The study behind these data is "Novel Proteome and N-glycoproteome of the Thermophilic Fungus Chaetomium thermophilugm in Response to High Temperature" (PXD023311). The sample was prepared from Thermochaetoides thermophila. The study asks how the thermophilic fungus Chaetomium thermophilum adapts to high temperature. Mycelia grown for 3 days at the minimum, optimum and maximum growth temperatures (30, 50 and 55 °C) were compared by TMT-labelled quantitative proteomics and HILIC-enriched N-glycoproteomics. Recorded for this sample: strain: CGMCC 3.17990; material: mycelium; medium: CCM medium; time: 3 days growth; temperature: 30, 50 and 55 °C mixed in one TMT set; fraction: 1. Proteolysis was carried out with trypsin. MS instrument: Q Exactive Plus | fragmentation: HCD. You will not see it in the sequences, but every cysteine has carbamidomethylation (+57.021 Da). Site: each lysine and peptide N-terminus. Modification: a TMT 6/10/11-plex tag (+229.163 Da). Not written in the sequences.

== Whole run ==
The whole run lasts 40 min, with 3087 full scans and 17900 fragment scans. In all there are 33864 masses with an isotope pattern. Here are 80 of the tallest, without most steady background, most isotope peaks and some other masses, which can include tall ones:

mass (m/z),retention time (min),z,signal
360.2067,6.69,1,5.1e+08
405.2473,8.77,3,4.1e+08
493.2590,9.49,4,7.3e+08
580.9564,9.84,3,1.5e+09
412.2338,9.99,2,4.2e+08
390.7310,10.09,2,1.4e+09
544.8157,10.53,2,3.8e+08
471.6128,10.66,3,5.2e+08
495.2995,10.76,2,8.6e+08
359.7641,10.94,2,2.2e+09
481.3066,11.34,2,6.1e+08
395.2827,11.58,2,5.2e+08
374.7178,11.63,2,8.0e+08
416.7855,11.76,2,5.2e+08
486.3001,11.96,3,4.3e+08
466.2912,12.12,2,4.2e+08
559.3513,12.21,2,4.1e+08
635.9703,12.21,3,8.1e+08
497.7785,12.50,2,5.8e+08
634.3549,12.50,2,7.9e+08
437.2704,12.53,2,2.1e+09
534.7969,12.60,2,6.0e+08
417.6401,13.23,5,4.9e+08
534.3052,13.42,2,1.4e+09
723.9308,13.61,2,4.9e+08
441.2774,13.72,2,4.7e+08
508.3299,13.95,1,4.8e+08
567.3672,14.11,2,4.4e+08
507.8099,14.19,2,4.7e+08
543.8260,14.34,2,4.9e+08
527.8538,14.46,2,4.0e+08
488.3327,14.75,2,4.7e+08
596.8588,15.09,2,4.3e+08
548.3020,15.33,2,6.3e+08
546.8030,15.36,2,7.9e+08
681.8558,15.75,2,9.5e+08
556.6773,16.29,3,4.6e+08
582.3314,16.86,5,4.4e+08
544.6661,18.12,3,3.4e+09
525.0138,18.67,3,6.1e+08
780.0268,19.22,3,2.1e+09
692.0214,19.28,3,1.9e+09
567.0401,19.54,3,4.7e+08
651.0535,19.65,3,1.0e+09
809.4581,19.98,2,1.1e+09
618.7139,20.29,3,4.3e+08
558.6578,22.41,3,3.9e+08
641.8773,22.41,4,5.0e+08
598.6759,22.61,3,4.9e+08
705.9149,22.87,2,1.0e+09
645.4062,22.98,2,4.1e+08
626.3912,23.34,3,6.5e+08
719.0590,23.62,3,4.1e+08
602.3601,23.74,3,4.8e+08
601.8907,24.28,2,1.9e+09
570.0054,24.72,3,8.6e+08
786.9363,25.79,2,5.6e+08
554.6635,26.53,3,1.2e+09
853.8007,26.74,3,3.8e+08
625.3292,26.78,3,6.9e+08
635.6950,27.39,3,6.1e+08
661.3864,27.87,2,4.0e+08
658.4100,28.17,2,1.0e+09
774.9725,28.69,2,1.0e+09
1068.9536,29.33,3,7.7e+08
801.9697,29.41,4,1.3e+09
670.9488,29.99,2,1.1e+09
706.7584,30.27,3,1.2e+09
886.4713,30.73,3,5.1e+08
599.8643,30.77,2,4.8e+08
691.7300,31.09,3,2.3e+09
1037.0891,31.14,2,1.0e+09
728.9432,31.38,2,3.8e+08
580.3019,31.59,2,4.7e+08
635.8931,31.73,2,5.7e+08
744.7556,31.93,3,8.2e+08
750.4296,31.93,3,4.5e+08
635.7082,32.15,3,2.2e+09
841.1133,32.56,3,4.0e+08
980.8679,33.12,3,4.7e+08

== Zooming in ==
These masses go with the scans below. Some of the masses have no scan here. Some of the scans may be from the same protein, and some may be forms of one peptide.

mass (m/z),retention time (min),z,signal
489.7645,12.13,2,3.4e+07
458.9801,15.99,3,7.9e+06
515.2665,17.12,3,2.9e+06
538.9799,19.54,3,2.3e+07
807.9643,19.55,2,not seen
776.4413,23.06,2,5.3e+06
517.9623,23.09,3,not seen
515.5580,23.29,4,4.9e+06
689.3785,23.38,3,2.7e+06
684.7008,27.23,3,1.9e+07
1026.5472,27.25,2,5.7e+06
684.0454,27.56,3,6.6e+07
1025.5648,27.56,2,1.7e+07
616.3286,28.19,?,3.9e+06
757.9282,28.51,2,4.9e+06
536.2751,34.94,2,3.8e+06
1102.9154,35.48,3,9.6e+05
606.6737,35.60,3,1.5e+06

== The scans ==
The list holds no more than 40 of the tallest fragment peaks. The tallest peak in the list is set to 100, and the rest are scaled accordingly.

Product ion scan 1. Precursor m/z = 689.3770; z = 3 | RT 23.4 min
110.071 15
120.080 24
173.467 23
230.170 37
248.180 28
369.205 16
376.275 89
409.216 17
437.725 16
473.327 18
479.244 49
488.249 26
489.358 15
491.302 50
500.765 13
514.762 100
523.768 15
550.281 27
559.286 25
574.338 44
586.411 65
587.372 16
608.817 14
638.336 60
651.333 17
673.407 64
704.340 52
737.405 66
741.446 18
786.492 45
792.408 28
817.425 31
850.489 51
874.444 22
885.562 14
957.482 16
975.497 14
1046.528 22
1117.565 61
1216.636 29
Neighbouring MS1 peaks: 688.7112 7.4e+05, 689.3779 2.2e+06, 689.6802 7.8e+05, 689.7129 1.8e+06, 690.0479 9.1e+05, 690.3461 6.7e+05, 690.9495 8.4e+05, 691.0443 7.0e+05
Plausible peptides: {"DSQSGLGTAAVIVM[+15.9949]DK": "99%"}
Protein: NADH dehydrogenase [ubiquinone] flavoprotein 1, mitochondrial (CTHT_0040970, G0SA46, Chaetomium thermophilum)
Fragment annotation:
whole tag 230.17
y4^2+ 369.21
y1 376.28
y2 491.30
y3-CH4SO 574.34
y3 638.34
y4-CH4SO 673.41
b5 704.34
y4 737.41
y5-CH4SO 786.49
b6 817.43
y5 850.49
b7 874.44
y6-CH4SO 885.56
b8-H2O 957.48
b8 975.50
b9 1046.53
b10 1117.57
b11 1216.64

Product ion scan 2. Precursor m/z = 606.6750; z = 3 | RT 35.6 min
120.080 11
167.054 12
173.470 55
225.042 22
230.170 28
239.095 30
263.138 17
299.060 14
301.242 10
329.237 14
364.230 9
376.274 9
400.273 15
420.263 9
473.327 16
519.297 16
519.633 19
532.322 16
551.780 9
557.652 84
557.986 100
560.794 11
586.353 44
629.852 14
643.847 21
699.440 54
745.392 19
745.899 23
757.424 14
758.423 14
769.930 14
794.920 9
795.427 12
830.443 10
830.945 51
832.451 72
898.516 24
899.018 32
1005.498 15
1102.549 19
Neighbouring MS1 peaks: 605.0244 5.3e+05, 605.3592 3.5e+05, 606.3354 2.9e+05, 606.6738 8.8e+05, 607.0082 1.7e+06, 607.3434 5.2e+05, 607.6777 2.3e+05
Plausible peptides: none found

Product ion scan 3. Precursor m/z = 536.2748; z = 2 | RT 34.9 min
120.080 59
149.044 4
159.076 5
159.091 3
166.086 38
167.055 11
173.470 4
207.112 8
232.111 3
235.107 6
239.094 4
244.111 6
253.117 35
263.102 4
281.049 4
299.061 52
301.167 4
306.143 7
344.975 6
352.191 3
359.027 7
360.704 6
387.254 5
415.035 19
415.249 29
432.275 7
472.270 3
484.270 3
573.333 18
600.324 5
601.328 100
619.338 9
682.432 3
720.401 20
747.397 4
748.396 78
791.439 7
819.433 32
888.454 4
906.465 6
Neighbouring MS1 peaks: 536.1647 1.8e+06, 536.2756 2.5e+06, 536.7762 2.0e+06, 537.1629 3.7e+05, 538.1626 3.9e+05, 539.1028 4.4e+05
Plausible peptides: {"GGAWFASF": "99%"}
Protein: NADH dehydrogenase [ubiquinone] flavoprotein 1, mitochondrial (CTHT_0040970, G0SA46, Chaetomium thermophilum)
Fragment annotation:
immonium F 120.08
internal-AS 159.08
immonium W 159.09
y1 166.09
y2-H2O 235.11
y2 253.12
y3-H2O 306.14
a3 387.25
b3 415.25
a4 573.33
b4 601.33
a5 720.40
b5 748.40
a6 791.44
b6 819.43
b7-H2O 888.45
b7 906.47

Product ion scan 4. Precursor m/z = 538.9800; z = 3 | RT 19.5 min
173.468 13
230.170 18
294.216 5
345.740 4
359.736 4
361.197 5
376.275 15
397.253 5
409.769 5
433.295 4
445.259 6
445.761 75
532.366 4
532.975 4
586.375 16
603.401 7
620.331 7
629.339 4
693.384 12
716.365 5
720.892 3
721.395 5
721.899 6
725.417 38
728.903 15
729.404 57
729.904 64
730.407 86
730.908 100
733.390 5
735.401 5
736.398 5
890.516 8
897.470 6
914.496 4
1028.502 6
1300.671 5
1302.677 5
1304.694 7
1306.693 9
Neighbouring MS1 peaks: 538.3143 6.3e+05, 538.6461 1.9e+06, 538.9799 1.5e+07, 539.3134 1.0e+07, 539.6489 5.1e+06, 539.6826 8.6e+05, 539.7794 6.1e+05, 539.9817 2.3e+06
Plausible peptides: {"KMGDWYK": "95%"}
Protein: NADH dehydrogenase [ubiquinone] flavoprotein 1, mitochondrial (CTHT_0040970, G0SA46, Chaetomium thermophilum)
Fragment annotation:
whole tag 230.17
b1^2+ 294.22
b2^2+ 359.74
y1 376.28
b4^2+ 445.76
precursor-H2O^3+ 532.98
b6^2+ 620.33
y3 725.42
b4 890.52
y5 897.47
y6 1028.50

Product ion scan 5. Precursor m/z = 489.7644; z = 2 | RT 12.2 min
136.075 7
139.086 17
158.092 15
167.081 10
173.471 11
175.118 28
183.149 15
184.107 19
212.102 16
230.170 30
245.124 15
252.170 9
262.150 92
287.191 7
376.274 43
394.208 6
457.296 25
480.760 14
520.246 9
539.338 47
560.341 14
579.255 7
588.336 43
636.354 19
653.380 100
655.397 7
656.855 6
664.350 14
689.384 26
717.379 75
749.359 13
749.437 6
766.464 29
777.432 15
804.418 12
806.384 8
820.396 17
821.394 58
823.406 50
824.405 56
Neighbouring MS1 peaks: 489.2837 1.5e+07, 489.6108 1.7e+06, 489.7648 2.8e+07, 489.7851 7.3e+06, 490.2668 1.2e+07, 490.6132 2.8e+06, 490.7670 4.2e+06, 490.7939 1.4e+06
Plausible peptides: {"GLGMESR": "99%"}
Protein: Putative mitochondrial outer membrane beta-barrel protein (CTHT_0046540, G0S9N6, Chaetomium thermophilum)
Fragment annotation:
y1-NH3 158.09
y1 175.12
whole tag 230.17
y2-NH3 245.12
y2 262.15
b1 287.19
b3 457.30
precursor-H2O^2+ 480.76
a4 560.34
y5 579.26
b4 588.34
a5 689.38
b5 717.38
b6 804.42

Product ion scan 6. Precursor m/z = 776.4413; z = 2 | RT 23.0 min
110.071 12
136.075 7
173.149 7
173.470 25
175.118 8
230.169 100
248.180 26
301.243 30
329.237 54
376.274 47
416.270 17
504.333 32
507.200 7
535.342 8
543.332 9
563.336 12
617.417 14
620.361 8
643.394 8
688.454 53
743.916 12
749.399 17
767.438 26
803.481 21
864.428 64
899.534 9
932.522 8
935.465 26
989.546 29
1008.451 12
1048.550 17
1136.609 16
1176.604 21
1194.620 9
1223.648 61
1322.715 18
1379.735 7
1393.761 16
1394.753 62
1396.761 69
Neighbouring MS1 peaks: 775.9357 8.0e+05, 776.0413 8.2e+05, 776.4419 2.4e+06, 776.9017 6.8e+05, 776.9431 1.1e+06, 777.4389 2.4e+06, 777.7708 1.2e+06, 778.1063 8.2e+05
Plausible peptides: {"VSFGEDALQK": "99%"}
Protein: Nucleoporin NUP145 (NUP145, G0SAK3, Chaetomium thermophilum)
Fragment annotation:
whole tag 230.17
a1 301.24
b1 329.24
y1 376.27
b2 416.27
y2 504.33
a3 535.34
b3 563.34
y3 617.42
b4 620.36
y4 688.45
b5 749.40
precursor-H2O^2+ 767.44
y5 803.48
b6 864.43
y6 932.52
b7 935.47
y7 989.55
b8 1048.55
y8 1136.61
b9 1176.60
y9 1223.65

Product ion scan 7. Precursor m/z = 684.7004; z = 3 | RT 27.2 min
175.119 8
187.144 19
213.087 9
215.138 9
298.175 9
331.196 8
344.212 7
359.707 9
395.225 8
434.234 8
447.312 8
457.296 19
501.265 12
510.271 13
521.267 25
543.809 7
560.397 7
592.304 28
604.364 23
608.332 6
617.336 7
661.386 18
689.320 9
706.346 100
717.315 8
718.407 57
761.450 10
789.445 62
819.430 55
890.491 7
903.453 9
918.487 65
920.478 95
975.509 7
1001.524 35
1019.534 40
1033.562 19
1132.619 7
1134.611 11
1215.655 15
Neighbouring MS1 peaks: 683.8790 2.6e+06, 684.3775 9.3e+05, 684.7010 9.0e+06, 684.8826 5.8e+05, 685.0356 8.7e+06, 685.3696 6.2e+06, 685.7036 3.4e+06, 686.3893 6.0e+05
Plausible peptides: {"NIFGGAETLTINASTGTR": "99%"}
Protein: Putative mitochondrial outer membrane beta-barrel protein (CTHT_0046540, G0S9N6, Chaetomium thermophilum)
Fragment annotation:
y1 175.12
internal-TL-CO 187.14
internal-TL 215.14
b1 344.21
y4 434.23
b2 457.30
y5 521.27
y6 592.30
b3 604.36
b4 661.39
y7-NH3 689.32
y7 706.35
b5 718.41
a6 761.45
b6 789.45
y8 819.43
a7 890.49
y9-NH3 903.45
b7 918.49
y9 920.48
b8-H2O 1001.52
b8 1019.53
y10 1033.56
b9 1132.62
y11 1134.61
b10-H2O 1215.66

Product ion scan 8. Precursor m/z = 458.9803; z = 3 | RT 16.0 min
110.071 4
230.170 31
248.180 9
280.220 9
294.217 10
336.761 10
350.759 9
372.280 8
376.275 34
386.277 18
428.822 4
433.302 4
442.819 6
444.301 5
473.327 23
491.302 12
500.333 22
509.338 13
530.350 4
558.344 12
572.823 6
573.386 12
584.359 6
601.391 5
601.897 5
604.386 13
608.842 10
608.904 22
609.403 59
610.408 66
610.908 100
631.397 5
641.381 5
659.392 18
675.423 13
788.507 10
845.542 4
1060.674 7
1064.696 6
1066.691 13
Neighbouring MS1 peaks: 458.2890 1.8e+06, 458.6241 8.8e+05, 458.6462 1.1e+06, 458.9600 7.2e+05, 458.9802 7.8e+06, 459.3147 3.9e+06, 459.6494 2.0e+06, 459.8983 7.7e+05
Plausible peptides: none found

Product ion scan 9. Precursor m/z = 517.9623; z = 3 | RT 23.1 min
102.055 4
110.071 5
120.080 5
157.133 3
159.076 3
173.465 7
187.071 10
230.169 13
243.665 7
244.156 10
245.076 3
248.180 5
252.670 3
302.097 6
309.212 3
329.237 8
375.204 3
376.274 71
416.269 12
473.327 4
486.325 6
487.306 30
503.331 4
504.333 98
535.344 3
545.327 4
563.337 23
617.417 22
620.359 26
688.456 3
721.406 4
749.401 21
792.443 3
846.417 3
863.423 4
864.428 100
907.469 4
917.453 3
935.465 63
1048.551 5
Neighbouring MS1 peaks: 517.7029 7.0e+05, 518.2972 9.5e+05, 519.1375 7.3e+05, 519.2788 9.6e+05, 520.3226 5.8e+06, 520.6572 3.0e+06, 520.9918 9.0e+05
Same neutral mass as scan 6, at another charge and at about the same time. Shared peaks include scan 6's b5, b6, b7, b8, y1, y2, y3 and y4.
Plausible peptides: {"VSFGEDALQK": "99%"}
Protein: Nucleoporin NUP145 (NUP145, G0SAK3, Chaetomium thermophilum)
Fragment annotation:
immonium E 102.06
immonium F 120.08
internal-GE-CO 159.08
internal-GE 187.07
whole tag 230.17
y2-NH3^2+ 244.16
internal-ED 245.08
y2^2+ 252.67
internal-GED 302.10
y3^2+ 309.21
b1 329.24
y1 376.27
b2 416.27
y2-H2O 486.33
y2-NH3 487.31
y2 504.33
a3 535.34
b3-H2O 545.33
b3 563.34
y3 617.42
b4 620.36
y4 688.46
a5 721.41
b5 749.40
b6-H2O 846.42
b6 864.43
a7 907.47
b7-H2O 917.45
b7 935.47
b8 1048.55

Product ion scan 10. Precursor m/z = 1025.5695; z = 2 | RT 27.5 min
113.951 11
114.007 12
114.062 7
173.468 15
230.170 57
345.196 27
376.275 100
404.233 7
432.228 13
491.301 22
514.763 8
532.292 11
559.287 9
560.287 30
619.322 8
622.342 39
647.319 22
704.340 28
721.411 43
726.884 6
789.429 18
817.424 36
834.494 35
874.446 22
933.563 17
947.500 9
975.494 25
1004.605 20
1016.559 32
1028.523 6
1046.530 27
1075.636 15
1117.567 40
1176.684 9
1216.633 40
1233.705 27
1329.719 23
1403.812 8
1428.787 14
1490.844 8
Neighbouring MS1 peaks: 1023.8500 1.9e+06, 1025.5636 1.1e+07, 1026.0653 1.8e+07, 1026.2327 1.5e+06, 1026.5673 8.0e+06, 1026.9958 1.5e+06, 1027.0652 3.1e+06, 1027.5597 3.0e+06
Against scan 1, the neutral mass is about 15.98 Da lighter. The peaks in common include that scan's b6, b7, b8, b9, b10, b11, y1 and y2. Shifted by that mass: scan 1's y3 to 622.34, y4 to 721.41, y5 to 834.49.
Plausible peptides: {"DSQSGLGTAAVIVMDK": "99%"}
Protein: NADH dehydrogenase [ubiquinone] flavoprotein 1, mitochondrial (CTHT_0040970, G0SA46, Chaetomium thermophilum)
Fragment annotation:
whole tag 230.17
b1 345.20
y1 376.28
a2 404.23
b2 432.23
y2 491.30
a3 532.29
b3 560.29
a4 619.32
y3 622.34
b4 647.32
b5 704.34
y4 721.41
a6 789.43
b6 817.42
y5 834.49
b7 874.45
y6 933.56
a8 947.50
b8 975.49
y7 1004.61
precursor-H2O^2+ 1016.56
b9-H2O 1028.52
b9 1046.53
y8 1075.64
b10 1117.57
y9 1176.68
b11 1216.63
y10 1233.71
b12 1329.72
y12 1403.81
b13 1428.79
y13 1490.84

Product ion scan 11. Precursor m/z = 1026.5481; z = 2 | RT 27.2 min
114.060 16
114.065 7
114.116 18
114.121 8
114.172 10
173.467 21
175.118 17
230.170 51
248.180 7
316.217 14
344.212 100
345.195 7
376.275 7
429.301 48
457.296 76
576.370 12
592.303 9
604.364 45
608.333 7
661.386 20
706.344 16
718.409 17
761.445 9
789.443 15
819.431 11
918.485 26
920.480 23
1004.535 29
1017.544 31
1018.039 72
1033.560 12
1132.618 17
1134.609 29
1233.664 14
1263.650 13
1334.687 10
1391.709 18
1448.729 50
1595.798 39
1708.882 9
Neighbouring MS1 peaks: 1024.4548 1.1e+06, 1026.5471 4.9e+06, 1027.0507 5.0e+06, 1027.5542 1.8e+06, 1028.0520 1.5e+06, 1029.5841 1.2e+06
The same neutral mass as scan 7, at another charge and at about the same time. Shared peaks include scan 7's b9, y1, y6, y7, y8, y9, y10 and y11.
Plausible peptides: {"NIFGGAETLTINASTGTR": "99%"}
Protein: Putative mitochondrial outer membrane beta-barrel protein (CTHT_0046540, G0S9N6, Chaetomium thermophilum)
Fragment annotation:
y1 175.12
whole tag 230.17
a1 316.22
b1 344.21
a2 429.30
b2 457.30
a3 576.37
y6 592.30
b3 604.36
b4 661.39
y7 706.34
b5 718.41
a6 761.45
b6 789.44
y8 819.43
b7 918.49
y9 920.48
precursor-H2O^2+ 1017.54
precursor-NH3^2+ 1018.04
y10 1033.56
b9 1132.62
y11 1134.61
b10 1233.66
y12 1263.65
y13 1334.69
y14 1391.71
y15 1448.73
y16 1595.80
y17 1708.88

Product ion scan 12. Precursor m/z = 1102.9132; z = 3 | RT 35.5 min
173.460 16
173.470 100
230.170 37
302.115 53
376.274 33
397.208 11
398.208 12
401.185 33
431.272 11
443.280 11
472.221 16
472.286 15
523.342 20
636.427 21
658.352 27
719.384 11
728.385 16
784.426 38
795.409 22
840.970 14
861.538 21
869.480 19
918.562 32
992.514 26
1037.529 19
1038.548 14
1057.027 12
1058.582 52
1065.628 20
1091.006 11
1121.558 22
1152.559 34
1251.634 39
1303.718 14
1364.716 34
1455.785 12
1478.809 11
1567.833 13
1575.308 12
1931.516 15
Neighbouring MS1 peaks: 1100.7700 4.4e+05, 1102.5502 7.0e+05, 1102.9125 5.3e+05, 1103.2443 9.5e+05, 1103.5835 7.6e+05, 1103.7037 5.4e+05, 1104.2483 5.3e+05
Plausible peptides: {"AYMRPYGIATTLIGMDEEFGPQLFK": "90%"}
Protein: Proteasome alpha-type subunits domain-containing protein (CTHT_0063920, G0SEJ0, Chaetomium thermophilum)
Fragment annotation:
whole tag 230.17
y1 376.27
y5^2+ 431.27
y2 523.34
y3 636.43
b12^2+ 784.43
b13^2+ 840.97
y5 861.54
b14^2+ 869.48
y6 918.56
b16^2+ 992.51
b17^2+ 1057.03
y7 1065.63
b18^2+ 1121.56
b12 1567.83

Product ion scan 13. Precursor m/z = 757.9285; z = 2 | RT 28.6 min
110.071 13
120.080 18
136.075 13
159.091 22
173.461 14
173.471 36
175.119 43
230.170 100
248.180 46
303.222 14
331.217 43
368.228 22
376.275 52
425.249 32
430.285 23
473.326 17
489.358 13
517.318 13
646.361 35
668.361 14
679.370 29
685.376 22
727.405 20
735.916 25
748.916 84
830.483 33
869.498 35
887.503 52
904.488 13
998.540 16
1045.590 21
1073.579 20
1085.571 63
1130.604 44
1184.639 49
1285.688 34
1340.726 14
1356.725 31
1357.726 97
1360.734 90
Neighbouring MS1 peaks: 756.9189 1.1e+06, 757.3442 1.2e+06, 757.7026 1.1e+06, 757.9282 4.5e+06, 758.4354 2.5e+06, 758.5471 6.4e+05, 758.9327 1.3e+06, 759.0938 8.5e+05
Plausible peptides: {"TVSELAGWGPLR": "99%"}
Protein: Putative mitochondrial outer membrane beta-barrel protein (CTHT_0046540, G0S9N6, Chaetomium thermophilum)
Fragment annotation:
immonium W 159.09
y1 175.12
whole tag 230.17
a1 303.22
b1 331.22
y3-NH3 368.23
y4-NH3 425.25
b2 430.29
b3 517.32
b4 646.36
y6 685.38
precursor-H2O^2+ 748.92
b6 830.48
y8 869.50
b7 887.50
y9 998.54
a8 1045.59
b8 1073.58
y10 1085.57
b9 1130.60
y11 1184.64
b11 1340.73

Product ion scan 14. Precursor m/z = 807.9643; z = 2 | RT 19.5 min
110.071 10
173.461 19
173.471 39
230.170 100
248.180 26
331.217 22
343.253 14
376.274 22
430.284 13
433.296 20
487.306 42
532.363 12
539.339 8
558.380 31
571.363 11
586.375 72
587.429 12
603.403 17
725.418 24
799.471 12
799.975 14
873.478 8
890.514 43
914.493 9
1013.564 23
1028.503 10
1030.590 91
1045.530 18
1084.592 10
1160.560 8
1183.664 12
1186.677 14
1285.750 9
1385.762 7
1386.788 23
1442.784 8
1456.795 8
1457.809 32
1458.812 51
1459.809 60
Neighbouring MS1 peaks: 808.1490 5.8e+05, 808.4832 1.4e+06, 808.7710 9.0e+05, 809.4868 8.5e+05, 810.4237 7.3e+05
The same neutral mass as scan 4, in a different charge state and at about the same time. The peaks in common include that scan's b4, y1, y3 and y6.
Plausible peptides: {"KMGDWYK": "90%"}
Protein: NADH dehydrogenase [ubiquinone] flavoprotein 1, mitochondrial (CTHT_0040970, G0SA46, Chaetomium thermophilum)
Fragment annotation:
whole tag 230.17
y1 376.27
y2 539.34
b1 587.43
y3 725.42
b4 890.51
y6 1028.50

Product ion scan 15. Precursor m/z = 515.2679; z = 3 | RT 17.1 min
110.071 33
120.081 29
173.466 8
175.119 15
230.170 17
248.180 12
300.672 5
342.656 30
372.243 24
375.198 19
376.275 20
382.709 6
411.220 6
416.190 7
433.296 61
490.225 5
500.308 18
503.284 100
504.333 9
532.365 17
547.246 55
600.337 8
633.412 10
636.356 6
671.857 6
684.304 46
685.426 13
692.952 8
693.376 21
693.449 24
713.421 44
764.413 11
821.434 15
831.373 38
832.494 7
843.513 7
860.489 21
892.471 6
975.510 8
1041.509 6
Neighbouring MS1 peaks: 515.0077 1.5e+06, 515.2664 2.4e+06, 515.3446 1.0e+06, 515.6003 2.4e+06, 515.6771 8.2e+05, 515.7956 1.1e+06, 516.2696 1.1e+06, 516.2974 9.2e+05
Plausible peptides: {"AAMPIFHGDAER": "99%"}
Protein: Uncharacterized protein (CTHT_0055950, G0SC51, Chaetomium thermophilum)
Fragment annotation:
immonium H 110.07
immonium F 120.08
y1 175.12
whole tag 230.17
y6^2+ 342.66
b2 372.24
y3 375.20
y7^2+ 416.19
y4 490.23
b3 503.28
y5 547.25
b4 600.34
y6 684.30
a5 685.43
b5 713.42
y7 831.37
a6 832.49
b6 860.49
y9 1041.51

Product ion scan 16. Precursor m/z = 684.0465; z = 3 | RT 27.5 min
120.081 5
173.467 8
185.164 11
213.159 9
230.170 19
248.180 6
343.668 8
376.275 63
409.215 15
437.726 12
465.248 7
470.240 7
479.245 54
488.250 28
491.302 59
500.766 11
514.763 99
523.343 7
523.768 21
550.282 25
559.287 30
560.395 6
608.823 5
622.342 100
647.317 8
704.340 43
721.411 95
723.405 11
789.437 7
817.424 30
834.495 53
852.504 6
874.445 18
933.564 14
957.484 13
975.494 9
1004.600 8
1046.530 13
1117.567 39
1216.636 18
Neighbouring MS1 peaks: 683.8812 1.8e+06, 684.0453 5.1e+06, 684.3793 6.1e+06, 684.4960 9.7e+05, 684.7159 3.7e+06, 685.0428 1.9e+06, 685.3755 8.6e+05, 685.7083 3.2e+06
The same neutral mass as scan 10, at another charge and at about the same time. Shared peaks include scan 10's b11, y1, y2, y3, y4, y5, y6 and y7.
Plausible peptides: {"DSQSGLGTAAVIVMDK": "99%"}
Protein: NADH dehydrogenase [ubiquinone] flavoprotein 1, mitochondrial (CTHT_0040970, G0SA46, Chaetomium thermophilum)
Fragment annotation:
internal-VI-CO 185.16
internal-VI 213.16
whole tag 230.17
y1 376.28
y2 491.30
y3 622.34
b4 647.32
b5 704.34
y4 721.41
b6 817.42
y5 834.50
b7 874.45
y6 933.56
b8-H2O 957.48
b8 975.49
y7 1004.60
b9 1046.53
b10 1117.57
b11 1216.64

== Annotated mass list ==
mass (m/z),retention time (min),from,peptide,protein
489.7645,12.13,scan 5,GLGMESR,Putative mitochondrial outer membrane beta-barrel protein (G0S9N6)
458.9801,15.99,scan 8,not assigned,-
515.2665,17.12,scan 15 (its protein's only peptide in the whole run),AAMPIFHGDAER,Uncharacterized protein (G0SC51) (rests on one peptide)
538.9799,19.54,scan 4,KMGDWYK,"NADH dehydrogenase [ubiquinone] flavoprotein 1, mitochondrial (G0SA46)"
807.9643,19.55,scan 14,KMGDWYK,"NADH dehydrogenase [ubiquinone] flavoprotein 1, mitochondrial (G0SA46)"
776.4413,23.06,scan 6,VSFGEDALQK,NUP145
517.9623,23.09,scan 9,VSFGEDALQK,NUP145
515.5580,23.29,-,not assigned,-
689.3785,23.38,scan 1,DSQSGLGTAAVIVM[+15.9949]DK,"NADH dehydrogenase [ubiquinone] flavoprotein 1, mitochondrial (G0SA46)"
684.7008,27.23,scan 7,NIFGGAETLTINASTGTR,Putative mitochondrial outer membrane beta-barrel protein (G0S9N6)
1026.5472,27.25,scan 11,NIFGGAETLTINASTGTR,Putative mitochondrial outer membrane beta-barrel protein (G0S9N6)
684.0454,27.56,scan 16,DSQSGLGTAAVIVMDK,"NADH dehydrogenase [ubiquinone] flavoprotein 1, mitochondrial (G0SA46)"
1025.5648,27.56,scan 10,DSQSGLGTAAVIVMDK,"NADH dehydrogenase [ubiquinone] flavoprotein 1, mitochondrial (G0SA46)"
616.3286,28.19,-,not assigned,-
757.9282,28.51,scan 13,TVSELAGWGPLR,Putative mitochondrial outer membrane beta-barrel protein (G0S9N6)
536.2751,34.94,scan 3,GGAWFASF,"NADH dehydrogenase [ubiquinone] flavoprotein 1, mitochondrial (G0SA46)"
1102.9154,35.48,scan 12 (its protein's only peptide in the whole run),AYMRPYGIATTLIGMDEEFGPQLFK,Proteasome alpha-type subunits domain-containing protein (G0SEJ0) (rests on one peptide)
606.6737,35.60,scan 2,not assigned,-

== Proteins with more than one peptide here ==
- Scans 1, 3, 4, 10, 14 and 16: 3 peptides of NADH dehydrogenase [ubiquinone] flavoprotein 1, mitochondrial (CTHT_0040970, G0SA46, Chaetomium thermophilum). These scans cover residues 81-87, 284-291 and 370-385 of its 507 residues.
- Scans 5, 7, 11 and 13: 3 peptides of Putative mitochondrial outer membrane beta-barrel protein (CTHT_0046540, G0S9N6, Chaetomium thermophilum). These scans cover residues 162-179, 294-305 and 440-446 of its 510 residues.